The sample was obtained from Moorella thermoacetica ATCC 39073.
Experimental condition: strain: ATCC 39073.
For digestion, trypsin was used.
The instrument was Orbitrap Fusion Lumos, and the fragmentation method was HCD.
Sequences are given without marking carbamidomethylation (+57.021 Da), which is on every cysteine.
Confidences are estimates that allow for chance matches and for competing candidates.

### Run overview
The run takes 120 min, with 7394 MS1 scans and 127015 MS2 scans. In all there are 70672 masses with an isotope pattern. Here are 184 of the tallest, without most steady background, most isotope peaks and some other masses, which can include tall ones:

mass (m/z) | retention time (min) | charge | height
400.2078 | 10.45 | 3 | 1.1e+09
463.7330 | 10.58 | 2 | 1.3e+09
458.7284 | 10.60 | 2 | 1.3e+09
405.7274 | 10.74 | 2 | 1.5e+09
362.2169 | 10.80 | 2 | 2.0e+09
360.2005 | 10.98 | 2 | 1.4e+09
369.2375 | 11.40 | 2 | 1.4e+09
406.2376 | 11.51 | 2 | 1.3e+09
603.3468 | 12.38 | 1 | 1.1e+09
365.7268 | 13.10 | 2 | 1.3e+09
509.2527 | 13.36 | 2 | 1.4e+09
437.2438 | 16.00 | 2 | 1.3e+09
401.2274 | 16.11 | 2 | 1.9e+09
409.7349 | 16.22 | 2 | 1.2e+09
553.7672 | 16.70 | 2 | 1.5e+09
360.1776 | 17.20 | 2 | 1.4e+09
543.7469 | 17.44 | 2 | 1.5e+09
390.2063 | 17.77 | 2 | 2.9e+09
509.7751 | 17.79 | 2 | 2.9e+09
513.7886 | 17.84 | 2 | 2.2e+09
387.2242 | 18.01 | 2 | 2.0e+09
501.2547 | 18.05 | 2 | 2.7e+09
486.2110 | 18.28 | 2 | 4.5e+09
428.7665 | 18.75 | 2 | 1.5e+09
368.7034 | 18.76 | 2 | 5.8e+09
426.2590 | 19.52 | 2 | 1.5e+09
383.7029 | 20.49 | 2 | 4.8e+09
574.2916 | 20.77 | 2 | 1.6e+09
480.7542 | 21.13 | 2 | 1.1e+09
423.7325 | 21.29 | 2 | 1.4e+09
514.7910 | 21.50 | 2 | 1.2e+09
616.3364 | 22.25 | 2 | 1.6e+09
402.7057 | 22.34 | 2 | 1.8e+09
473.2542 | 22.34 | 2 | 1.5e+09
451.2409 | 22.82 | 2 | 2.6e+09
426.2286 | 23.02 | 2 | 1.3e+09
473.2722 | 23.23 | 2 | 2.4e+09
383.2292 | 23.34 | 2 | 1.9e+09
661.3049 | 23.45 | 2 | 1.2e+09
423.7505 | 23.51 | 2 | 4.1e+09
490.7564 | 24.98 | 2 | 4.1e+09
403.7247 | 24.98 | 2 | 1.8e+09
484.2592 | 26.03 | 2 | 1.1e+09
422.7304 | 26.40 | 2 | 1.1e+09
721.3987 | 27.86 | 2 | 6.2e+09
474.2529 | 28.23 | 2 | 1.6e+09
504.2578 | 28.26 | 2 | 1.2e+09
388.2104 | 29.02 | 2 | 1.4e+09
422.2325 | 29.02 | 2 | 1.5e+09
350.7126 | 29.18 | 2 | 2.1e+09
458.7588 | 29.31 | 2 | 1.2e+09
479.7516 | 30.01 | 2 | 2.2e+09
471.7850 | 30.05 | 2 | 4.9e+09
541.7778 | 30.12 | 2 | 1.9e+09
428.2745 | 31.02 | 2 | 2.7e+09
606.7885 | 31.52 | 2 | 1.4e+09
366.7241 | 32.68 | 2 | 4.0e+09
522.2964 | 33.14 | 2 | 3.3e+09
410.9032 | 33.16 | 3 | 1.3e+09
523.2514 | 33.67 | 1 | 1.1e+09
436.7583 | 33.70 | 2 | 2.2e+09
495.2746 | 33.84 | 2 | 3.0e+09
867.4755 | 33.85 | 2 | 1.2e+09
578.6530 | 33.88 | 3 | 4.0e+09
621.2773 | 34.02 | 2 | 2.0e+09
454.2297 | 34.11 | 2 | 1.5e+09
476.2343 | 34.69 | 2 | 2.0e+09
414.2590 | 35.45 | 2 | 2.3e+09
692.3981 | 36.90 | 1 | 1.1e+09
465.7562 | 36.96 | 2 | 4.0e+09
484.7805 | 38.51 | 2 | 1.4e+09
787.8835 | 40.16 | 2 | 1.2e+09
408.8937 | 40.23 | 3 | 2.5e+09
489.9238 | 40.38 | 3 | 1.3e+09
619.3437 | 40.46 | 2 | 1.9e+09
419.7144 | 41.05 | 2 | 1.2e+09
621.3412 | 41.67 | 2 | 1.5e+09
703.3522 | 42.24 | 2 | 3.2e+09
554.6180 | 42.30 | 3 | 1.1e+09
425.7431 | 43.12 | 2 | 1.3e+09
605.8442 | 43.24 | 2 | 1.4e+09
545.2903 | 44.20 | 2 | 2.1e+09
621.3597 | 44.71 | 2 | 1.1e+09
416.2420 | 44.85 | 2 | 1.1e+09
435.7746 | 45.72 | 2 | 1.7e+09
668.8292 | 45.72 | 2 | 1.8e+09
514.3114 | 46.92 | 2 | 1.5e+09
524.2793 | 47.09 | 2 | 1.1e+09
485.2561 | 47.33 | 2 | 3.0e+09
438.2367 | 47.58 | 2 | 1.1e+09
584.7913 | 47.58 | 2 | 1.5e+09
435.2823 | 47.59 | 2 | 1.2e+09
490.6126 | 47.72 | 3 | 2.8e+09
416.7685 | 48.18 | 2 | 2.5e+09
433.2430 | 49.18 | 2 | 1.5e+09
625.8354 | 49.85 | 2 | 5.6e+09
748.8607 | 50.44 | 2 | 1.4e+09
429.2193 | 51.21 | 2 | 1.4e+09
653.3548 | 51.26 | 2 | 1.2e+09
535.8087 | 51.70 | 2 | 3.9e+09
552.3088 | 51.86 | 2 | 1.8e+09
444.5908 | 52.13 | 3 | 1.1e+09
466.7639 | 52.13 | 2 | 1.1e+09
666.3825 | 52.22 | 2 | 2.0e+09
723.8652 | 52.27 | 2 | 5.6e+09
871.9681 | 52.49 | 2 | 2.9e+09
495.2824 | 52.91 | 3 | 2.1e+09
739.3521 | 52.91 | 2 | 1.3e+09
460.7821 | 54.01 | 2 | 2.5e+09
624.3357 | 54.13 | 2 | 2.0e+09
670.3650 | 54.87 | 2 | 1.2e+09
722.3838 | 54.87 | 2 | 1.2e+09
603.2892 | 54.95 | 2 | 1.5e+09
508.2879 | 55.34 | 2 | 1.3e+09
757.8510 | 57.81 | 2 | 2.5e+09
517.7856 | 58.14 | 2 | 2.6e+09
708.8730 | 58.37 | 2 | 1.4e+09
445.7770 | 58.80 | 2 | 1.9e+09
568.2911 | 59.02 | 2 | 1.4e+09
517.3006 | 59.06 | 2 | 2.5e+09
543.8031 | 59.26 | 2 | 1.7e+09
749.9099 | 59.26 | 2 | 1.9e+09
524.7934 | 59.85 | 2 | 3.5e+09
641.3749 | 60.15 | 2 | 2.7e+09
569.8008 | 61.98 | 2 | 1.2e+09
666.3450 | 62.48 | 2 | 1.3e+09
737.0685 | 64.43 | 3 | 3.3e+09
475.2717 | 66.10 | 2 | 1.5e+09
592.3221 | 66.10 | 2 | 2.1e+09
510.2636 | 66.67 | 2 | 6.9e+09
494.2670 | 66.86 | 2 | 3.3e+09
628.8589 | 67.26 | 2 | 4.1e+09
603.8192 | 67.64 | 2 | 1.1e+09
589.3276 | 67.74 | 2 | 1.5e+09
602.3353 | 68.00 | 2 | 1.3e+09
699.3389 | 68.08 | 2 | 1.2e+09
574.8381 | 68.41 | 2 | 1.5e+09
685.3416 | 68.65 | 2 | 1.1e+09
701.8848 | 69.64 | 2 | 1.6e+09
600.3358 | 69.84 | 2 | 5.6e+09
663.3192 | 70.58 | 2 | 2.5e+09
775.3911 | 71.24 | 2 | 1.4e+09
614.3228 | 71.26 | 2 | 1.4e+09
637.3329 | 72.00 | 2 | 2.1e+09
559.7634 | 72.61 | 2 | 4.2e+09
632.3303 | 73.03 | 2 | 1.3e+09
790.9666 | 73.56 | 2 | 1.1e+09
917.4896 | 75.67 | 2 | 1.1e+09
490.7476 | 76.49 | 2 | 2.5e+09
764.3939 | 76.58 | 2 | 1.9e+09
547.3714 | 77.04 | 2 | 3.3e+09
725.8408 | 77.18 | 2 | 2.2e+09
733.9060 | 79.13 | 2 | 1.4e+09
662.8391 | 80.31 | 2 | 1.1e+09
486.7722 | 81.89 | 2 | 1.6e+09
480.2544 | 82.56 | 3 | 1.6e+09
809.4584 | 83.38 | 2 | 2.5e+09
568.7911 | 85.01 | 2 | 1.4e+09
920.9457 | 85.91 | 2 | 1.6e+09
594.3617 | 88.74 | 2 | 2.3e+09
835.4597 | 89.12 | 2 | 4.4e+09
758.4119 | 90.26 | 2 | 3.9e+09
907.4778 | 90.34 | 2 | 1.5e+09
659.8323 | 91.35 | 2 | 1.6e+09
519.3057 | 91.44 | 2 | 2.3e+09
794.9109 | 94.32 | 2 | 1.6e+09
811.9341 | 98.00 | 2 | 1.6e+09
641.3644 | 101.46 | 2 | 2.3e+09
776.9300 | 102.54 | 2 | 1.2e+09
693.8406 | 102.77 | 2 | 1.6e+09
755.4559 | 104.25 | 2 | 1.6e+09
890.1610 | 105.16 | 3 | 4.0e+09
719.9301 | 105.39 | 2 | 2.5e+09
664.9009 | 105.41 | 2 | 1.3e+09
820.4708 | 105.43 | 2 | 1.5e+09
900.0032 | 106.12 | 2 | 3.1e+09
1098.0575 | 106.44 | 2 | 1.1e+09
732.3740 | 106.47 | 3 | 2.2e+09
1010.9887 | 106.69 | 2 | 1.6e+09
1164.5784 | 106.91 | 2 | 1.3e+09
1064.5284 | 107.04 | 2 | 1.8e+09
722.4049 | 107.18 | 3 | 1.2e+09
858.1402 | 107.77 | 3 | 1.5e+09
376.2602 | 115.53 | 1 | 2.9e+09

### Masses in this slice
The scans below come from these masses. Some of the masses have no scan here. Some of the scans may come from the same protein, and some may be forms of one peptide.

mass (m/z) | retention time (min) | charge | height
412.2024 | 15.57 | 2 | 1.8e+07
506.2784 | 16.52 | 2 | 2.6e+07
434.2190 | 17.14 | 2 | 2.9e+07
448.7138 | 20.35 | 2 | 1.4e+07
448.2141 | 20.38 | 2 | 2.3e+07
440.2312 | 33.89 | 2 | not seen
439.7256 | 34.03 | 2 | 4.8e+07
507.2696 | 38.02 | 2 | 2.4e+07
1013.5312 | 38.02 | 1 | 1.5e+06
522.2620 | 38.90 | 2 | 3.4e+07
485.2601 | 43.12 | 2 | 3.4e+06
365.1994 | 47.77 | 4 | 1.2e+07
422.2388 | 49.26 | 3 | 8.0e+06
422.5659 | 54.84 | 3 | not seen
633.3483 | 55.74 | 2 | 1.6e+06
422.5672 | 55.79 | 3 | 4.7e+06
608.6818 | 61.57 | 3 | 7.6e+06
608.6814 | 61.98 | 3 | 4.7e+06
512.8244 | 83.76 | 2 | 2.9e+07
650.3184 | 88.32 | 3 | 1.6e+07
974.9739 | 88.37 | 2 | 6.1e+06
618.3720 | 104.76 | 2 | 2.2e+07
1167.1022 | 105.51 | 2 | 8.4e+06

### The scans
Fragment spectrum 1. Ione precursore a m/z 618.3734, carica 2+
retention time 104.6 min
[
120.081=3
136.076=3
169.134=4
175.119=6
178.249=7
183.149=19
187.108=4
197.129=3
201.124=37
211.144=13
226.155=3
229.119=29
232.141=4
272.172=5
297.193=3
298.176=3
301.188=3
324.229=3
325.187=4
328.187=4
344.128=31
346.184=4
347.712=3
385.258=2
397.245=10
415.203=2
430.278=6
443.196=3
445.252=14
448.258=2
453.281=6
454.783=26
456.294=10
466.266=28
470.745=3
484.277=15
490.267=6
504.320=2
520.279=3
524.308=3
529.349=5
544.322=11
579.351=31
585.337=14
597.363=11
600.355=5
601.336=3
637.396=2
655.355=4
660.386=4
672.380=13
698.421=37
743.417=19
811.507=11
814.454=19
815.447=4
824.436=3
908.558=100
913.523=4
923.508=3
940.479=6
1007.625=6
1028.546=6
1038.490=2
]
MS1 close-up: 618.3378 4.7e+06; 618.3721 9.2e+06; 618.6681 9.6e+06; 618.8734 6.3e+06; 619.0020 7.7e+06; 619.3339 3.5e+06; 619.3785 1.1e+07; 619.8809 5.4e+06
Sequence: DIVPILEALPR - 99%
From: 4Fe-4S ferredoxin-type domain-containing protein (Moth_2305, Q2RG47)
Explained peaks: 908.558 y8, 698.421 y6, 201.124 a2, 229.119 b2, 454.783 y8(2+), 183.149 internal PI-CO, 585.337 y5, 211.144 internal PI, 811.507 y7, 456.294 y4, 1007.625 y9, 175.119 y1, 272.172 y2, 328.187 b3, 169.134 internal VP-CO, 324.229 internal PIL, 524.308 internal PILEA, 197.129 internal VP, 637.396 internal PILEAL, 385.258 y3, 504.320 y9(2+)

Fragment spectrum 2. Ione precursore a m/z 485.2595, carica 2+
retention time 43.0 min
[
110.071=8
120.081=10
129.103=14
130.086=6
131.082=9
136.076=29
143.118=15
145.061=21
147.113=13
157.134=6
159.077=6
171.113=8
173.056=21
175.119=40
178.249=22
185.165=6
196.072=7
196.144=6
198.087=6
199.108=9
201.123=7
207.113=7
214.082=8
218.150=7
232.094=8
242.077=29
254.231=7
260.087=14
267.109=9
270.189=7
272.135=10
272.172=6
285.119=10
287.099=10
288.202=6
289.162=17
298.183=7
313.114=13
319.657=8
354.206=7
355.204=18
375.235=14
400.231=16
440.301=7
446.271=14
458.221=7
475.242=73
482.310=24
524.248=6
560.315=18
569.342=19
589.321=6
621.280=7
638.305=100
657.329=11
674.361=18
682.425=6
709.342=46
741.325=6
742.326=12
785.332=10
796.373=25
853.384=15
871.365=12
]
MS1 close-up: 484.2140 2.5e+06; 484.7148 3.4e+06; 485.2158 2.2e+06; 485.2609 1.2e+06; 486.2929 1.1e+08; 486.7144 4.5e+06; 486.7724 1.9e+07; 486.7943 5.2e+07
Sequence: (-17.03)-QALNNASLR - 90%
From: 4Fe-4S ferredoxin-type domain-containing protein (Moth_2305, Q2RG47)
Explained peaks: 175.119 y1, 674.361 y6, 560.315 y5, 446.271 y4, 375.235 y3, 657.329 y6-NH3, 288.202 y2, 524.248 b5
Likely interfering peptide: DGSAYWNR [z=2] - 173.056 b2, 260.087 b3, 289.162 y2, 475.242 y3, 638.305 y4, 709.342 y5, 796.373 y6

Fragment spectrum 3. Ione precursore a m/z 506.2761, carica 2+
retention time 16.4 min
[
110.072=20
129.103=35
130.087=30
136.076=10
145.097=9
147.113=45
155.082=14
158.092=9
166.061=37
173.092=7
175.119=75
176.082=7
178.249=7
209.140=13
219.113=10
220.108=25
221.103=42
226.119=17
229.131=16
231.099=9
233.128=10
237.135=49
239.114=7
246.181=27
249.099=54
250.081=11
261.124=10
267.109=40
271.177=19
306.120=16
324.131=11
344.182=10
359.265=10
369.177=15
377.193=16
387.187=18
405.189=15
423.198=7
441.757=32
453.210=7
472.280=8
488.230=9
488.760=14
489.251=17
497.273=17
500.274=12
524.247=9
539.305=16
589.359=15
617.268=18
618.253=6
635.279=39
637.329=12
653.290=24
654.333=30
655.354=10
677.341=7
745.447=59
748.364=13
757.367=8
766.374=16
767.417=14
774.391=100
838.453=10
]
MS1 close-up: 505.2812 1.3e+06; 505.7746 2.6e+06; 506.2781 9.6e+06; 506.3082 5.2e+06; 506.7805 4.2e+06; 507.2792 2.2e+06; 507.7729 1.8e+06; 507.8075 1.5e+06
Sequence: EHGVTEIVK - 99%
From: 4Fe-4S ferredoxin-type domain-containing protein (Moth_2305, Q2RG47)
Explained peaks: 745.447 y7, 249.099 b2-H2O, 147.113 y1, 267.109 b2, 635.279 b6-H2O, 129.103 y1-H2O, 441.757 y8(2+), 130.087 y1-NH3, 246.181 y2, 653.290 b6, 110.072 Imm-H, 387.187 internal GVTE, 497.273 parent-H2O(2+), 306.120 b3-H2O, 766.374 b7, 589.359 y5, 405.189 b4-H2O, 748.364 b7-H2O, 324.131 b3, 344.182 internal TEI, 359.265 y3, 524.247 b5, 239.114 a2, 423.198 b4
Likely interfering peptide: ATALDNLHR [z=2] - 173.092 b2, 175.119 y1, 539.305 y4, 654.333 y5, 767.417 y6, 838.453 y7

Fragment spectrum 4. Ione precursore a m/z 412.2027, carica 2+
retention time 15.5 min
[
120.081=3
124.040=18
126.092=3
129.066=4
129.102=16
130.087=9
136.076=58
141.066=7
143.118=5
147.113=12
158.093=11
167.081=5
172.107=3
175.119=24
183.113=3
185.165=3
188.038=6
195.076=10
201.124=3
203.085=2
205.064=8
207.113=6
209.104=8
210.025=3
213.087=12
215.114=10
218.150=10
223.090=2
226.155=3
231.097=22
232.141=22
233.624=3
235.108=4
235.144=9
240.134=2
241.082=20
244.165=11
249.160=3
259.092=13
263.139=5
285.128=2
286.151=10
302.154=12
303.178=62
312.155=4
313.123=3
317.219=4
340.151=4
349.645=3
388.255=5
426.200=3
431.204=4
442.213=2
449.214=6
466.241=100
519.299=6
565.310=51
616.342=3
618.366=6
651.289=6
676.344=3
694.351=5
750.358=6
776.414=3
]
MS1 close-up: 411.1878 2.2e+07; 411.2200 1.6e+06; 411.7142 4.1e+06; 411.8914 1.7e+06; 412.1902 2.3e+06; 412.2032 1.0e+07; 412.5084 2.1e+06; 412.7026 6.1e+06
Sequence: EEVYAGR - 99%
From: 4Fe-4S ferredoxin-type domain-containing protein (Moth_2305, Q2RG47)
Explained peaks: 466.241 y4, 303.178 y3, 136.076 Imm-Y, 565.310 y5, 175.119 y1, 232.141 y2, 231.097 a2, 241.082 b2-H2O, 259.092 b2, 158.093 y1-NH3, 215.114 y2-NH3, 286.151 y3-NH3, 235.144 internal VY-CO, 449.214 y4-NH3, 207.113 internal YA-CO, 694.351 y6, 263.139 internal VY, 340.151 b3-H2O, 129.066 internal AG, 235.108 internal YA, 233.624 y4(2+), 676.344 y6-H2O
Likely interfering peptide: GM(+15.99)VMAVAK [z=2] - 147.113 y1, 205.064 b2, 218.150 y2, 317.219 y3, 388.255 y4, 519.299 y5, 618.366 y6

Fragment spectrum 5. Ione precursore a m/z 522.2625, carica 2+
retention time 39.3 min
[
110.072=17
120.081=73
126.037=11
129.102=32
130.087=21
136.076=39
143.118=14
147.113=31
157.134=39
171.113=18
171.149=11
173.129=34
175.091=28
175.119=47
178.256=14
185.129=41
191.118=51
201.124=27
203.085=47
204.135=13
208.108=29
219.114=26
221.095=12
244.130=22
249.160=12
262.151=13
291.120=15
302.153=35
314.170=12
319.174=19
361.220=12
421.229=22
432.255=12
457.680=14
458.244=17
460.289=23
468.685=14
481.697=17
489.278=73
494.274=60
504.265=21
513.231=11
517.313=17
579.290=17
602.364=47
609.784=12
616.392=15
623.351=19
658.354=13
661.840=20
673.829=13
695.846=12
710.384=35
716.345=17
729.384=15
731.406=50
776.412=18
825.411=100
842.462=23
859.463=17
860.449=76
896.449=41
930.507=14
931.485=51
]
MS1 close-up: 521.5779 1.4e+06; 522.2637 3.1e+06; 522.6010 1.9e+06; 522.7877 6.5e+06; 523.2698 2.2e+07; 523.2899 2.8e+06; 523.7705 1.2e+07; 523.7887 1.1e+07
Sequence: FADSYVVSR - 99%
From: 4Fe-4S ferredoxin-type domain-containing protein (Moth_2305, Q2RG47)
Explained peaks: 825.411 y7, 120.081 Imm-F, 191.118 a2, 175.119 y1, 896.449 y8, 136.076 Imm-Y, 710.384 y6, 219.114 b2, 460.289 y4, 623.351 y5, 262.151 y2, 361.220 y3

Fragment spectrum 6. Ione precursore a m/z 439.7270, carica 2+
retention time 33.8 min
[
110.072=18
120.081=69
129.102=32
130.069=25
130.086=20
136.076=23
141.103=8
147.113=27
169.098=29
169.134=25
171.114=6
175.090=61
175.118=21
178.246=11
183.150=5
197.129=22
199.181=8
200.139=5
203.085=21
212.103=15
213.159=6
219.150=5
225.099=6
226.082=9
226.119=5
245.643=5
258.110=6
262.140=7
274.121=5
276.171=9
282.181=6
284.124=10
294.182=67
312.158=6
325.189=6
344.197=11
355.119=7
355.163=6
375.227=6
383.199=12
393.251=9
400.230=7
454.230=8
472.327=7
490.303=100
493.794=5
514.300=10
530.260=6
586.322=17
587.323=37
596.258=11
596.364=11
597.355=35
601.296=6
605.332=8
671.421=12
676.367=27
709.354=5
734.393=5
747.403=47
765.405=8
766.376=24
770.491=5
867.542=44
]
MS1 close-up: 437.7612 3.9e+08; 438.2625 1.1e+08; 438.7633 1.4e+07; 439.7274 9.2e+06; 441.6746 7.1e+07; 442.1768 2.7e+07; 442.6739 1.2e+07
Sequence: MAADPVFK - 99%
From: 4Fe-4S ferredoxin-type domain-containing protein (Moth_2305, Q2RG47)
Explained peaks: 490.303 y4, 120.081 Imm-F, 294.182 y2, 175.090 a2, 747.403 y7, 587.323 y5-H2O, 129.102 y1-H2O, 676.367 y6, 147.113 y1, 169.134 internal PV-CO, 197.129 internal PV, 203.085 b2, 130.086 y1-NH3, 344.197 internal PVF, 284.124 internal ADP, 276.171 y2-H2O, 393.251 y3, 605.332 y5, 312.158 internal DPV, 355.163 internal AADP, 258.110 internal AAD, 274.121 b3
Likely interfering peptide: MPSHPVAQALIR [z=3] - 175.118 y1, 472.327 y4, 671.421 y6, 770.491 y7, 867.542 y8

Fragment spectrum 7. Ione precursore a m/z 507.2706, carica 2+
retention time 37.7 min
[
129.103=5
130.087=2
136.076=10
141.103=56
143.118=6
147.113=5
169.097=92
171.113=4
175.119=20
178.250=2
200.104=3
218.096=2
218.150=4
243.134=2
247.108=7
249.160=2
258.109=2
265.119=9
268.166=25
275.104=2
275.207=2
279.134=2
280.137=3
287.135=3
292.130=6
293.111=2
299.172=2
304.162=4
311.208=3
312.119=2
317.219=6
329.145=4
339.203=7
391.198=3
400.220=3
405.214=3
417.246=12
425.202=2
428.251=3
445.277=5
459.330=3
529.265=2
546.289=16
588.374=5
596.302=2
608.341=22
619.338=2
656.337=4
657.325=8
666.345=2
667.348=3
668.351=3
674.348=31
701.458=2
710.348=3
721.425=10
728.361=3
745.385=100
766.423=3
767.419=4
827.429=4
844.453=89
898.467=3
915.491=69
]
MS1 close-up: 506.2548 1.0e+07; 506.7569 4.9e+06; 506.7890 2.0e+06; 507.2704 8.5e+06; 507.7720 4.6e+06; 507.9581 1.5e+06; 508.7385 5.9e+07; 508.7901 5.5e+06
Sequence: EYIYQVAK - 90%
From: 4Fe-4S ferredoxin-type domain-containing protein (Moth_2305, Q2RG47)
Explained peaks: 608.341 y5, 136.076 Imm-Y, 721.425 y6, 265.119 a2, 317.219 y3, 147.113 y1, 445.277 y4, 129.103 y1-H2O, 218.150 y2, 428.251 y4-NH3, 130.087 y1-NH3, 275.104 b2-H2O, 293.111 b2

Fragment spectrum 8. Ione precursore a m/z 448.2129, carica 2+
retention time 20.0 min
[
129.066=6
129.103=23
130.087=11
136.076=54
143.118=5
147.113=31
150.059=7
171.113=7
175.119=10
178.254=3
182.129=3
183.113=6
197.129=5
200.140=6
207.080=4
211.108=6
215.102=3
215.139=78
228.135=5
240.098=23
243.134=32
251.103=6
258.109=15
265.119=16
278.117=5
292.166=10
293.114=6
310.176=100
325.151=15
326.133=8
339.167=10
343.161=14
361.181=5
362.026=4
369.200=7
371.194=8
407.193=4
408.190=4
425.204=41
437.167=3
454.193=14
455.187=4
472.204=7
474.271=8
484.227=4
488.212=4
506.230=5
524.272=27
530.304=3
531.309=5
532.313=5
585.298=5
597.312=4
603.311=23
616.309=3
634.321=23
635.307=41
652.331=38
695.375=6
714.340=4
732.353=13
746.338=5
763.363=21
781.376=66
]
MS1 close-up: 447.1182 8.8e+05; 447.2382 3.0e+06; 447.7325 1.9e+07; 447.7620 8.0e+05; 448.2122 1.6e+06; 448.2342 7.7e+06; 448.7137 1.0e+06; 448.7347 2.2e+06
Sequence: YEELADR - 99%
From: 4Fe-4S ferredoxin-type domain-containing protein (Moth_2305, Q2RG47)
Explained peaks: 136.076 Imm-Y, 603.311 y5, 265.119 a2, 732.353 y6, 175.119 y1, 474.271 y4, 293.114 b2, 361.181 y3, 585.298 y5-H2O, 714.340 y6-H2O
Likely interfering peptide: IEQVDYK [z=2] - 147.113 y1, 243.134 b2, 310.176 y2, 371.194 b3, 425.204 y3, 524.272 y4, 652.331 y5, 781.376 y6

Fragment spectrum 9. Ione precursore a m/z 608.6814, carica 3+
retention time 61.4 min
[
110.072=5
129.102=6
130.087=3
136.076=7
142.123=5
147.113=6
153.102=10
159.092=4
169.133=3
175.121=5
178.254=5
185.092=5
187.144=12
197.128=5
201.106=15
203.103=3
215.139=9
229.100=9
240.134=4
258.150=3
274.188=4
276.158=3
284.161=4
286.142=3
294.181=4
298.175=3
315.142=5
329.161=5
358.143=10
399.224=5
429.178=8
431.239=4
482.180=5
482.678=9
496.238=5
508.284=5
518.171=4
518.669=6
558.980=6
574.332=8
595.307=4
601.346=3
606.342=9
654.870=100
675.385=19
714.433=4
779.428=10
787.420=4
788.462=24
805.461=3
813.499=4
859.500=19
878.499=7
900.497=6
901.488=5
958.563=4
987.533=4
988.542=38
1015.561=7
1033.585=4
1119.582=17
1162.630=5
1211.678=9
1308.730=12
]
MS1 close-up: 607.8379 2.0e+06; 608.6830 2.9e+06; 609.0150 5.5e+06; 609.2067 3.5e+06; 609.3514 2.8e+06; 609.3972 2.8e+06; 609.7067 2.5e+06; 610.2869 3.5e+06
Sequence: LTTTVPPVHVAIVGYEK - 99%
From: 4Fe-4S ferredoxin-type domain-containing protein (Moth_2305, Q2RG47)
Explained peaks: 654.870 y12(2+), 1308.730 y12, 187.144 a2, 779.428 y7, 606.342 y11(2+), 1211.678 y11, 215.139 b2, 878.499 y8, 1015.561 y9, 136.076 Imm-Y, 147.113 y1, 129.102 y1-H2O, 197.128 b2-H2O, 508.284 y9(2+), 185.092 internal TT-H2O, 399.224 b4-H2O, 496.238 y4, 110.072 Imm-H, 431.239 y8-NH3(2+), 595.307 y5, 294.181 internal VPP, 276.158 y2, 298.175 b3-H2O, 203.103 internal TT, 130.087 y1-NH3, 601.346 internal PPVHVA

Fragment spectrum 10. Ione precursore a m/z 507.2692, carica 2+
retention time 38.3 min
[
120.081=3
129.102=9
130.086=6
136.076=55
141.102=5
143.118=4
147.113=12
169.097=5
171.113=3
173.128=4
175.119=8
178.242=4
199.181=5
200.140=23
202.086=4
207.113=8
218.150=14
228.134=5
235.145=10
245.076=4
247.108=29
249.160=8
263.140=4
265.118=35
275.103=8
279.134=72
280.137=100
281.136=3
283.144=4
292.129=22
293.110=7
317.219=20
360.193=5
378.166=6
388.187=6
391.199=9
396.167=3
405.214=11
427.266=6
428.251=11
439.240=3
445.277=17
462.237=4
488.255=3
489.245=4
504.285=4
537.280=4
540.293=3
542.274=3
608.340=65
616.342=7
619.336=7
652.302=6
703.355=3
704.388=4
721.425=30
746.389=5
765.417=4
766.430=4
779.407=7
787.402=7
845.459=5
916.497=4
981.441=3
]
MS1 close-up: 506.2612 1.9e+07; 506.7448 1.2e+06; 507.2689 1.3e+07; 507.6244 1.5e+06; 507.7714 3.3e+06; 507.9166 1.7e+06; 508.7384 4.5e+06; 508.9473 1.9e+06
Same precursor as scan 7. The peaks in common include scan 7's b2, y1, y2, y3, y4, y5 and y6.
Sequence: EYIYQVAK - 99%
From: 4Fe-4S ferredoxin-type domain-containing protein (Moth_2305, Q2RG47)
Explained peaks: 608.340 y5, 136.076 Imm-Y, 265.118 a2, 721.425 y6, 200.140 y2-H2O, 317.219 y3, 445.277 y4, 218.150 y2, 147.113 y1, 428.251 y4-NH3, 405.214 internal IYQ, 391.199 internal YQV, 129.102 y1-H2O, 275.103 b2-H2O, 293.110 b2, 427.266 y4-H2O, 388.187 b3-H2O, 130.086 y1-NH3, 462.237 internal YQVA, 504.285 internal IYQV

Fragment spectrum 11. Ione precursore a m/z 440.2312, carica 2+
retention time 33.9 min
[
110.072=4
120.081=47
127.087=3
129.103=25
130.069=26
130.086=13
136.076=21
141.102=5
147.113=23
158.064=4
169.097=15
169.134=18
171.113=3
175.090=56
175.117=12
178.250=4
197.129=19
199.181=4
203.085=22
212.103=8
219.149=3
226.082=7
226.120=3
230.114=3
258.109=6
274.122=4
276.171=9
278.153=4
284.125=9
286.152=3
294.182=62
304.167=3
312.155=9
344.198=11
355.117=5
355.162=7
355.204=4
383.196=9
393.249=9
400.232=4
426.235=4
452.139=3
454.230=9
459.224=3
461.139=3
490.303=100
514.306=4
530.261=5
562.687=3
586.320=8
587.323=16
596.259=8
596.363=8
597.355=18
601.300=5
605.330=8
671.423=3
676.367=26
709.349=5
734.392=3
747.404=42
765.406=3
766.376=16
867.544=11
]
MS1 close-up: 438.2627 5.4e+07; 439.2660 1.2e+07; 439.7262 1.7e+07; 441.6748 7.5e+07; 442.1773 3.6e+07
Sequence: MAADPVFK picked at isotope +1 - 90%
From: 4Fe-4S ferredoxin-type domain-containing protein (Moth_2305, Q2RG47)
Explained peaks: 490.303 y4, 294.182 y2, 175.090 a2, 120.081 Imm-F, 747.404 y7, 676.367 y6, 129.103 y1-H2O, 147.113 y1, 203.085 b2, 197.129 internal PV, 169.134 internal PV-CO, 587.323 y5-H2O, 130.086 y1-NH3, 344.198 internal PVF, 276.171 y2-H2O, 383.196 internal ADPV, 284.125 internal ADP, 393.249 y3, 312.155 internal DPV, 605.330 y5, 355.162 internal AADP, 258.109 internal AAD, 274.122 b3, 459.224 internal DPVF

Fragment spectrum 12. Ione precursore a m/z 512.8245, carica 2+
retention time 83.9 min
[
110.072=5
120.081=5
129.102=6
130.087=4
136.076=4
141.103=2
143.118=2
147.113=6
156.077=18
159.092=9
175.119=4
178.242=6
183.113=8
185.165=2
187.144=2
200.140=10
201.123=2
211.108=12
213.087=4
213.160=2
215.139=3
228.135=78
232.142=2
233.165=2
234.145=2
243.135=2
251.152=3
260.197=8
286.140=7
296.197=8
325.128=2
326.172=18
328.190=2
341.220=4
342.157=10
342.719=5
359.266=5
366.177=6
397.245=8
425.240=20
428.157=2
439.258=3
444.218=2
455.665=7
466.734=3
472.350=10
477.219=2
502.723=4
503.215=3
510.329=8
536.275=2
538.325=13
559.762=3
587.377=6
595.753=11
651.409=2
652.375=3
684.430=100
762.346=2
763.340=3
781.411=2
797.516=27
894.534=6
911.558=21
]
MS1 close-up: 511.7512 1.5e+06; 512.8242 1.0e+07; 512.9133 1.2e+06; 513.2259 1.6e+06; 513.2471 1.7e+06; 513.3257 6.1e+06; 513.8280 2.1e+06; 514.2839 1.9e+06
Sequence: INIPDLVLK - 99%
From: 4Fe-4S ferredoxin-type domain-containing protein (Moth_2305, Q2RG47)
Explained peaks: 684.430 y6, 228.135 b2, 797.516 y7, 911.558 y8, 425.240 internal PDLV, 326.172 internal IPD, 538.325 internal PDLVL, 211.108 b2-NH3, 200.140 a2, 472.350 y4, 260.197 y2, 894.534 y8-NH3, 587.377 y5, 147.113 y1, 129.102 y1-H2O, 342.719 y6(2+), 359.266 y3, 213.087 internal PD, 130.087 y1-NH3, 341.220 b3, 439.258 internal IPDL, 328.190 internal DLV, 185.165 internal LV-CO, 536.275 b5-NH3, 213.160 internal LV

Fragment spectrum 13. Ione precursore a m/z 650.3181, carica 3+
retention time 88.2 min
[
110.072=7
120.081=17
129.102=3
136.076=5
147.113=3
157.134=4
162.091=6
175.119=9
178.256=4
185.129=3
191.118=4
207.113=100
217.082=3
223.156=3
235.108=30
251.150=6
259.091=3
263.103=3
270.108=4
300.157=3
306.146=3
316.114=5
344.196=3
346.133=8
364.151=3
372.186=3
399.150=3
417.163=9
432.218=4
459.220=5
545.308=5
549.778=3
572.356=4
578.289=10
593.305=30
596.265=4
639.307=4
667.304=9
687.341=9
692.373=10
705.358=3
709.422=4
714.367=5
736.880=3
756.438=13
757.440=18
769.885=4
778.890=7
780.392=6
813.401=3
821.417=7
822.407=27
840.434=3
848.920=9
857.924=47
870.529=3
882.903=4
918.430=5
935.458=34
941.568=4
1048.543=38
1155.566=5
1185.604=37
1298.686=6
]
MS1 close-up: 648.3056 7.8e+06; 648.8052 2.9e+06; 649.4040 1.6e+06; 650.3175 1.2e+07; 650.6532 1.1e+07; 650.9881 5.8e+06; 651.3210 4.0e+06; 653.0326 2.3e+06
Sequence: SFASEEIHLNEFLQER - 99%
From: 4Fe-4S ferredoxin-type domain-containing protein (Moth_2305, Q2RG47)
Explained peaks: 207.113 a2, 857.924 y14(2+), 1048.543 y8, 1185.604 y9, 935.458 y7, 235.108 b2, 593.305 y9(2+), 822.407 y13(2+), 120.081 Imm-F, 692.373 y5, 417.163 internal ASEE, 848.920 y14-H2O(2+), 175.119 y1, 821.417 y6, 110.072 Imm-H, 778.890 y12(2+), 251.150 internal IH, 1298.686 y10, 918.430 y7-NH3, 714.367 y11(2+), 545.308 y4, 769.885 y12-H2O(2+), 432.218 y3, 306.146 b3, 813.401 y13-H2O(2+), 217.082 internal SE, 223.156 internal IH-CO, 259.091 internal EE, 705.358 y11-H2O(2+)

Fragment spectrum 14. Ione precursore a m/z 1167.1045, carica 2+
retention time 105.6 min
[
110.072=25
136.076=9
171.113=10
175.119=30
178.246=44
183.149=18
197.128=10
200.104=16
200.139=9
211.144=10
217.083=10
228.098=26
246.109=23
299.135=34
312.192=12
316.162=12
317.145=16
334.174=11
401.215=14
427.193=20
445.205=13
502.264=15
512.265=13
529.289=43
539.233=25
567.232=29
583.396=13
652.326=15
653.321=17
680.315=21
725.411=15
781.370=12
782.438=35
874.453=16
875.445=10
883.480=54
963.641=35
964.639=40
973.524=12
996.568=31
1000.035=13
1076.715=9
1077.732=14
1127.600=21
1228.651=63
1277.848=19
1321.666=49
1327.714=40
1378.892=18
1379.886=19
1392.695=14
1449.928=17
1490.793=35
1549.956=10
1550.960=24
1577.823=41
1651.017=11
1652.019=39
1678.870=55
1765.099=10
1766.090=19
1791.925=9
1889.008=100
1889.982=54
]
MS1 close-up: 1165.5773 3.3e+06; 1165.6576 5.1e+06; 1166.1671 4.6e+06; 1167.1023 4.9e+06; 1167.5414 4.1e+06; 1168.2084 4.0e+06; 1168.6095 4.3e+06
Sequence: SGTAQPITSYVTMITGPVPAWR - 99%
From: 4Fe-4S ferredoxin-type domain-containing protein (Moth_2305, Q2RG47)
Explained peaks: 1889.008 y17, 1228.651 y11, 1678.870 y15, 883.480 y8, 529.289 y4, 1577.823 y14, 1327.714 y12, 1490.793 y13, 782.438 y7, 299.135 b4-H2O, 996.568 y9, 175.119 y1, 228.098 b3-H2O, 246.109 b3, 1127.600 y10, 427.193 b5-H2O, 183.149 internal PI-CO, 317.145 b4, 200.104 internal AQ, 725.411 y6, 445.205 b5, 512.265 y4-NH3, 1000.035 y18-H2O(2+), 312.192 internal PIT, 211.144 internal PI, 197.128 internal PV, 1791.925 y16, 136.076 Imm-Y

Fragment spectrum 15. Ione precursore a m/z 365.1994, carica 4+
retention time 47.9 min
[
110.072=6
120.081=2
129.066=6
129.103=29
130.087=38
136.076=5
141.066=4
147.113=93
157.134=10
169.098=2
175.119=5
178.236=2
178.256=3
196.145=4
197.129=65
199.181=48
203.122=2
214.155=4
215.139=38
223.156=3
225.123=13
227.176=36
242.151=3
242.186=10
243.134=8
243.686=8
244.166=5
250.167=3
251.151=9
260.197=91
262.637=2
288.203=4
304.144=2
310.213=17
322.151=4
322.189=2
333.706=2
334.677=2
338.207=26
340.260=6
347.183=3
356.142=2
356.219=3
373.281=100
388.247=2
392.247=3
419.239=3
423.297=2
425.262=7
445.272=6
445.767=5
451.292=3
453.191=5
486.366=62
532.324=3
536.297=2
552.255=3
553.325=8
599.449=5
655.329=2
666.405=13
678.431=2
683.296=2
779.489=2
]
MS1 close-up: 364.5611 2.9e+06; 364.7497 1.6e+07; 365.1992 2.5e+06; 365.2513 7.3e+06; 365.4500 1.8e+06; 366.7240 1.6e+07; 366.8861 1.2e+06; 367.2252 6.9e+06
Sequence: PSHMVMPAIHLPK - 98%
From: 4Fe-4S ferredoxin-type domain-containing protein (Moth_2305, Q2RG47)
Explained peaks: 147.113 y1, 130.087 y1-NH3, 129.103 y1-H2O, 110.072 Imm-H, 244.166 y2, 453.191 b4, 322.151 b3, 552.255 b5, 388.247 y7(2+), 683.296 b6, 304.144 b3-H2O, 678.431 y6

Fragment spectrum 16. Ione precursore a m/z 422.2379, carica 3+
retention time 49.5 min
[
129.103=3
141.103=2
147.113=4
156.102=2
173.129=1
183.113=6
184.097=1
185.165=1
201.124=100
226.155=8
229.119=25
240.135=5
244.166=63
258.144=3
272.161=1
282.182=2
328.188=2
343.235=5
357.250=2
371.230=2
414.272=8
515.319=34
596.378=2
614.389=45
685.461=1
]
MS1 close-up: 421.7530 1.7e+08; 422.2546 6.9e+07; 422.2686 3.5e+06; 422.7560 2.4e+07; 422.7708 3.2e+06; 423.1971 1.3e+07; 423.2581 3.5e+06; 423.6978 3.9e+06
Sequence: ELHVVLLDNGR - 40% or EKATIEM(+15.99)AVKK picked at isotope +1 - 10%
The fragments do not clearly separate these candidates.
From: 4Fe-4S ferredoxin-type domain-containing protein (Moth_2305, Q2RG47), if the peptide is right
Explained peaks (first sequence): 240.135 b4(2+)
Likely interfering peptide: DLVTGLPK [z=2] - 147.113 y1, 229.119 b2, 244.166 y2, 328.188 b3, 357.250 y3, 414.272 y4, 515.319 y5, 614.389 y6

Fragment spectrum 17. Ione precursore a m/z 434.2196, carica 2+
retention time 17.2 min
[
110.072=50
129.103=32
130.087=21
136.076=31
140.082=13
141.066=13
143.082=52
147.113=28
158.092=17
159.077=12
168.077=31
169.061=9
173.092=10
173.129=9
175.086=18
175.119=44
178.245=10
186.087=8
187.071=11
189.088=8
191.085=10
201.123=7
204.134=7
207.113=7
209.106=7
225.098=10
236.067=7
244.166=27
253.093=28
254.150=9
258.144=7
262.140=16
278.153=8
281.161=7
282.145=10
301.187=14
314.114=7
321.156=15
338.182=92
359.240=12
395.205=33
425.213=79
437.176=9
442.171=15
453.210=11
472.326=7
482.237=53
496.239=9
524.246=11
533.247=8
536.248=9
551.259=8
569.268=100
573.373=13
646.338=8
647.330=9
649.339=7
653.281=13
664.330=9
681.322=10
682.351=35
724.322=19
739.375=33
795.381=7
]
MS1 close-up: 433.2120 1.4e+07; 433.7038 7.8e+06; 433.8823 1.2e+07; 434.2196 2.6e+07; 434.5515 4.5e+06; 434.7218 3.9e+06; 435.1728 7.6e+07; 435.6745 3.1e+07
Sequence: QGLSSGYR - 99%
From: 4Fe-4S ferredoxin-type domain-containing protein (Moth_2305, Q2RG47)
Explained peaks: 569.268 y5, 338.182 y2, 425.213 parent-H2O(2+), 482.237 y4, 175.119 y1, 682.351 y6, 739.375 y7, 395.205 y3, 136.076 Imm-Y, 168.077 b2-H2O, 158.092 a2, 321.156 y2-NH3, 282.145 b3-NH3, 173.129 internal LS-CO, 169.061 b2-NH3, 186.087 b2, 551.259 y5-H2O, 201.123 internal LS, 281.161 b3-H2O, 258.144 internal GLS

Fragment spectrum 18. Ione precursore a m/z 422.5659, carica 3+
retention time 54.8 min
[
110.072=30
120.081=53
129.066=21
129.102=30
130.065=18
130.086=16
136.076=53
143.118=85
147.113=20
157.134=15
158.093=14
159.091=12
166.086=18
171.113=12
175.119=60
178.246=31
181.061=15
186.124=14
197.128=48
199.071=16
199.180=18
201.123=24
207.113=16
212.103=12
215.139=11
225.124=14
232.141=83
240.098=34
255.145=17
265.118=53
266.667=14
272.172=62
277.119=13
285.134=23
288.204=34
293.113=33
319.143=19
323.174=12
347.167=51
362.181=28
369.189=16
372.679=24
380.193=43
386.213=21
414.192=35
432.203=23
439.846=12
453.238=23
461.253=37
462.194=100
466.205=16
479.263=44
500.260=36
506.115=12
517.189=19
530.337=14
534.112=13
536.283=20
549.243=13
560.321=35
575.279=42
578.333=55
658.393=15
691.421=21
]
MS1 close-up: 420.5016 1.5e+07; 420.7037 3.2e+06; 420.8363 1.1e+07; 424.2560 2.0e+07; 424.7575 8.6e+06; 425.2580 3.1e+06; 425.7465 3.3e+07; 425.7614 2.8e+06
Sequence: ELHVVLLDN(+0.98)GR - 99%
From: 4Fe-4S ferredoxin-type domain-containing protein (Moth_2305, Q2RG47)
Explained peaks: 462.194 y4, 232.141 y2, 175.119 y1, 578.333 b5, 347.167 y3, 479.263 b4, 380.193 b3, 575.279 y5, 461.253 b4-H2O, 560.321 b5-H2O, 110.072 Imm-H, 362.181 b3-H2O, 691.421 b6, 225.124 b2-H2O, 158.093 y1-NH3, 215.139 a2

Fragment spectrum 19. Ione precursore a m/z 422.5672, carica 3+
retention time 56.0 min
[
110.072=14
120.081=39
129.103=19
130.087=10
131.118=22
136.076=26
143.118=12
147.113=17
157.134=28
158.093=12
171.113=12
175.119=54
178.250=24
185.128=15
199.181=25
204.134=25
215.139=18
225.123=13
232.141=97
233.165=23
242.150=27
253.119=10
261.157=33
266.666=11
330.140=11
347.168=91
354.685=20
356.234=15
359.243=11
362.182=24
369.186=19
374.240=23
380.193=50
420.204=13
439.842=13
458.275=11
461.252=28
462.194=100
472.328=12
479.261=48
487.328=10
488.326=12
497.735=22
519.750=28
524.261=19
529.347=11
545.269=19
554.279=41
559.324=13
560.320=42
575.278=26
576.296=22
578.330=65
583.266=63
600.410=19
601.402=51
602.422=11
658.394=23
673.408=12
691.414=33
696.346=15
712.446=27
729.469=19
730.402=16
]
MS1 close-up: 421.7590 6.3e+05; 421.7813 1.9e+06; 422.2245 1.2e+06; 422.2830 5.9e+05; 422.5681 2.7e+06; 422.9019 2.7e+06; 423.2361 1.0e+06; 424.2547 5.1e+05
The same precursor as scan 18. Shared peaks include scan 18's b4, b5, b6, y1, y2, y3, y4 and y5.
Sequence: ELHVVLLDN(+0.98)GR - 99%
From: 4Fe-4S ferredoxin-type domain-containing protein (Moth_2305, Q2RG47)
Explained peaks: 462.194 y4, 232.141 y2, 347.168 y3, 578.330 b5, 175.119 y1, 380.193 b3, 479.261 b4, 560.320 b5-H2O, 691.414 b6, 461.252 b4-H2O, 575.278 y5, 362.182 b3-H2O, 215.139 a2, 110.072 Imm-H, 225.123 b2-H2O, 158.093 y1-NH3, 673.408 b6-H2O, 330.140 y3-NH3

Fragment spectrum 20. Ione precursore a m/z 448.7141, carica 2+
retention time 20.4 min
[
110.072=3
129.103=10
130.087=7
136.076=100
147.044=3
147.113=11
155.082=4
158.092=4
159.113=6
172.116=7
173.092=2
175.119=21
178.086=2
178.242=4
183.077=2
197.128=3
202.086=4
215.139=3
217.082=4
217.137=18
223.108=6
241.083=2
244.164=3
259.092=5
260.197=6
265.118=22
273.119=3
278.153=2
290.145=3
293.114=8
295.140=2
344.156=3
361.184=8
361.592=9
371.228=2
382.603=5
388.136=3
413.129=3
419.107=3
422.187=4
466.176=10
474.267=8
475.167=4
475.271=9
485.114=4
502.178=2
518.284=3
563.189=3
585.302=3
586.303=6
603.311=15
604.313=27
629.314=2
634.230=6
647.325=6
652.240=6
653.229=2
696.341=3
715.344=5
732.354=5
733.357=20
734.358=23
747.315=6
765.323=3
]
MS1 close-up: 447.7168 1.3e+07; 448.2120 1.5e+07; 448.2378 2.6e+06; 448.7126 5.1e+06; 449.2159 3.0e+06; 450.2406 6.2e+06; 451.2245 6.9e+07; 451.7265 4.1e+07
Sequence: YEELADR picked at isotope +1 - 99%
From: 4Fe-4S ferredoxin-type domain-containing protein (Moth_2305, Q2RG47)
Explained peaks: 136.076 Imm-Y, 604.313 y5 M+1, 265.118 a2, 175.119 y1, 733.357 y6 M+1, 603.311 y5, 474.267 y4, 361.184 y3, 293.114 b2, 586.303 y5-H2O M+1, 732.354 y6, 259.092 internal EE, 158.092 y1-NH3, 273.119 y2-NH3, 585.302 y5-H2O, 290.145 y2, 344.156 y3-NH3, 241.083 internal EE-H2O

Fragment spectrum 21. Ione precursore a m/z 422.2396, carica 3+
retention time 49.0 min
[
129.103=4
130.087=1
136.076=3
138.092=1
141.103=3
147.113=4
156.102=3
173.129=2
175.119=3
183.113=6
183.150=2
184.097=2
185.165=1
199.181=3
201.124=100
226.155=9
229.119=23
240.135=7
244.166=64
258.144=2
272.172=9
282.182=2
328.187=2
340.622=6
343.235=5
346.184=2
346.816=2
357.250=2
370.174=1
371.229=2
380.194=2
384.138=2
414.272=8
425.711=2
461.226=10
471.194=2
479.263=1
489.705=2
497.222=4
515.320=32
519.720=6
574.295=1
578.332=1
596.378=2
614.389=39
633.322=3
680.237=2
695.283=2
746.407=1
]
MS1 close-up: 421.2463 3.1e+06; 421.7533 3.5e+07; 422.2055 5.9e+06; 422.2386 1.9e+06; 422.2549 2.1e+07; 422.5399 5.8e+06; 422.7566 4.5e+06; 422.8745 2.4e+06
Compared with scan 18, this peptide measures about 0.98 Da lighter. Recurring here: scan 18's b3, b4, b5 and y1. Moved by the same mass: that scan's y3 to 346.184, y5 to 574.295.
Sequence: ELHVVLLDNGR - 85% or LEHVVLLDNGR - 5%
The peaks leave doubt about the order of one residue pair.
From: 4Fe-4S ferredoxin-type domain-containing protein (Moth_2305, Q2RG47)
Explained peaks (first sequence): 240.135 b4(2+), 175.119 y1, 346.184 y3, 380.194 b3, 578.332 b5, 574.295 y5, 479.263 b4
Likely interfering peptide: DLVTGLPK [z=2] - 147.113 y1, 229.119 b2, 244.166 y2, 328.187 b3, 357.250 y3, 414.272 y4, 515.320 y5, 614.389 y6

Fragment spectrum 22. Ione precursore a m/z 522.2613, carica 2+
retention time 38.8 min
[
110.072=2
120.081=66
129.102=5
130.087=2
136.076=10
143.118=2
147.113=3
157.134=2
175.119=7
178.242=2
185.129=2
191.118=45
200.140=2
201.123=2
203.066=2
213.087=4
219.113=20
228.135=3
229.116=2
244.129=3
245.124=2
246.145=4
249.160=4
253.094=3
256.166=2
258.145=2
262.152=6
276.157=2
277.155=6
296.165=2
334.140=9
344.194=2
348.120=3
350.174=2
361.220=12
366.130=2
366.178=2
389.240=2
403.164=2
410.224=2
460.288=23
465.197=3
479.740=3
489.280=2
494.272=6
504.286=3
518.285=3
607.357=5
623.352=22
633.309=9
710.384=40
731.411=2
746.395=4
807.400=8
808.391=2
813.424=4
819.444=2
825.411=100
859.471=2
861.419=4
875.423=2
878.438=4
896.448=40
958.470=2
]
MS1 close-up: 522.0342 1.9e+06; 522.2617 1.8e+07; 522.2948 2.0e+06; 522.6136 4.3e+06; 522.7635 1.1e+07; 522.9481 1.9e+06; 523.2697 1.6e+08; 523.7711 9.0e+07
The same precursor as scan 5. Recurring here: scan 5's y1, y2, y3, y4, y5, y6, y7 and y8.
Sequence: FADSYVVSR - 99%
From: 4Fe-4S ferredoxin-type domain-containing protein (Moth_2305, Q2RG47)
Explained peaks: 825.411 y7, 120.081 Imm-F, 191.118 a2, 710.384 y6, 896.448 y8, 460.288 y4, 623.352 y5, 219.113 b2, 361.220 y3, 136.076 Imm-Y, 334.140 b3, 807.400 y7-H2O, 175.119 y1, 262.152 y2, 878.438 y8-H2O, 348.120 internal DSY-H2O, 465.197 internal DSYV, 366.130 internal DSY, 245.124 y2-NH3, 203.066 internal DS, 344.194 y3-NH3, 808.391 y7-NH3, 403.164 b4-H2O, 350.174 internal SYV
Likely interfering peptide: LKHDIPDLDELEK [z=3] - 147.113 y1, 276.157 y2, 389.240 y3, 494.272 b4, 518.285 y4, 607.357 b5, 633.309 y5, 746.395 y6, 861.419 y7, 958.470 y8

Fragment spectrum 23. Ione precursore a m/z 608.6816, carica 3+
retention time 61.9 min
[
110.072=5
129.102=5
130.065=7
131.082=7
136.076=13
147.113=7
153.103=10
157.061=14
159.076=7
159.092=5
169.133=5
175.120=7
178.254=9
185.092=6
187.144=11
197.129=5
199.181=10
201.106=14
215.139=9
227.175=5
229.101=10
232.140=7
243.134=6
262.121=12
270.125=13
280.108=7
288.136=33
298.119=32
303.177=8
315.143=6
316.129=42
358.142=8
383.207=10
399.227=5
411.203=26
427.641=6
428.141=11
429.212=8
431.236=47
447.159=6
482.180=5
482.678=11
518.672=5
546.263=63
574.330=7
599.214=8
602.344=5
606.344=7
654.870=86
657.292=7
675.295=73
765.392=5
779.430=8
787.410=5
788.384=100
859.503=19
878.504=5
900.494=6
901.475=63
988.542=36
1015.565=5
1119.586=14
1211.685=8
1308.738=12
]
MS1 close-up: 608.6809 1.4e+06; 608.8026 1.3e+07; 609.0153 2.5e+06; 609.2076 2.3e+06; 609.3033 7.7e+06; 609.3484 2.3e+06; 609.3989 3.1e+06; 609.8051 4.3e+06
The same precursor as scan 9 and at about the same time. Recurring here: that scan's y1, y7, y8, y9, y11, y11(2+), y12 and y12(2+).
Sequence: LTTTVPPVHVAIVGYEK - 90%
From: 4Fe-4S ferredoxin-type domain-containing protein (Moth_2305, Q2RG47)
Explained peaks: 654.870 y12(2+), 431.236 y8-NH3(2+), 136.076 Imm-Y, 1308.738 y12, 187.144 a2, 215.139 b2, 779.430 y7, 1211.685 y11, 606.344 y11(2+), 147.113 y1, 129.102 y1-H2O, 878.504 y8, 110.072 Imm-H, 399.227 b4-H2O, 1015.565 y9, 197.129 b2-H2O

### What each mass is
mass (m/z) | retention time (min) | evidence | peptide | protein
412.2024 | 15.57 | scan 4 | EEVYAGR | 4Fe-4S ferredoxin-type domain-containing protein (Q2RG47)
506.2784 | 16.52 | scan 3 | EHGVTEIVK | 4Fe-4S ferredoxin-type domain-containing protein (Q2RG47)
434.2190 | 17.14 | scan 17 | QGLSSGYR | 4Fe-4S ferredoxin-type domain-containing protein (Q2RG47)
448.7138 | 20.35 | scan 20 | YEELADR picked at isotope +1 | 4Fe-4S ferredoxin-type domain-containing protein (Q2RG47)
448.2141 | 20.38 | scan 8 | YEELADR | 4Fe-4S ferredoxin-type domain-containing protein (Q2RG47)
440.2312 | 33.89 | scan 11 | MAADPVFK picked at isotope +1 | 4Fe-4S ferredoxin-type domain-containing protein (Q2RG47)
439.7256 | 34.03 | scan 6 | MAADPVFK | 4Fe-4S ferredoxin-type domain-containing protein (Q2RG47)
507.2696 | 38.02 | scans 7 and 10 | EYIYQVAK | 4Fe-4S ferredoxin-type domain-containing protein (Q2RG47)
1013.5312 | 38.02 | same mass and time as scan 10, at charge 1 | EYIYQVAK | 4Fe-4S ferredoxin-type domain-containing protein (Q2RG47)
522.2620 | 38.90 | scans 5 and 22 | FADSYVVSR | 4Fe-4S ferredoxin-type domain-containing protein (Q2RG47)
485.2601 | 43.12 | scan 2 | (-17.03)-QALNNASLR | 4Fe-4S ferredoxin-type domain-containing protein (Q2RG47)
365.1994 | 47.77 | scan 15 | PSHMVMPAIHLPK | 4Fe-4S ferredoxin-type domain-containing protein (Q2RG47)
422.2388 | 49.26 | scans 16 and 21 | ELHVVLLDNGR | 4Fe-4S ferredoxin-type domain-containing protein (Q2RG47)
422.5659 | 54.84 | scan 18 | ELHVVLLDN(+0.98)GR | 4Fe-4S ferredoxin-type domain-containing protein (Q2RG47)
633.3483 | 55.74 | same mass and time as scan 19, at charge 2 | ELHVVLLDN(+0.98)GR | 4Fe-4S ferredoxin-type domain-containing protein (Q2RG47)
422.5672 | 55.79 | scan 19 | ELHVVLLDN(+0.98)GR | 4Fe-4S ferredoxin-type domain-containing protein (Q2RG47)
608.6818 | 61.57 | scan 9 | LTTTVPPVHVAIVGYEK | 4Fe-4S ferredoxin-type domain-containing protein (Q2RG47)
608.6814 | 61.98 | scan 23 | LTTTVPPVHVAIVGYEK | 4Fe-4S ferredoxin-type domain-containing protein (Q2RG47)
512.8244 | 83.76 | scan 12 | INIPDLVLK | 4Fe-4S ferredoxin-type domain-containing protein (Q2RG47)
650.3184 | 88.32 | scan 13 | SFASEEIHLNEFLQER | 4Fe-4S ferredoxin-type domain-containing protein (Q2RG47)
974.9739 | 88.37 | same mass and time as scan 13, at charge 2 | SFASEEIHLNEFLQER | 4Fe-4S ferredoxin-type domain-containing protein (Q2RG47)
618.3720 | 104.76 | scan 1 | DIVPILEALPR | 4Fe-4S ferredoxin-type domain-containing protein (Q2RG47)
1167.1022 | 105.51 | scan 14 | SGTAQPITSYVTMITGPVPAWR | 4Fe-4S ferredoxin-type domain-containing protein (Q2RG47)

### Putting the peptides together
- Scans 1, 2, 3, 4, 5, 6, 7, 8, 9, 10, 11, 12, 13, 14, 15, 17, 18, 19, 20, 21, 22 and 23: 15 peptides of 4Fe-4S ferredoxin-type domain-containing protein (Moth_2305, Q2RG47). These scans cover residues 12-20, 26-41, 61-67, 90-106, 109-124, 146-158, 223-239, 246-278, 286-296, 299-306, 375-383 and 392-399 of its 730 residues. Scan 16 may belong here too.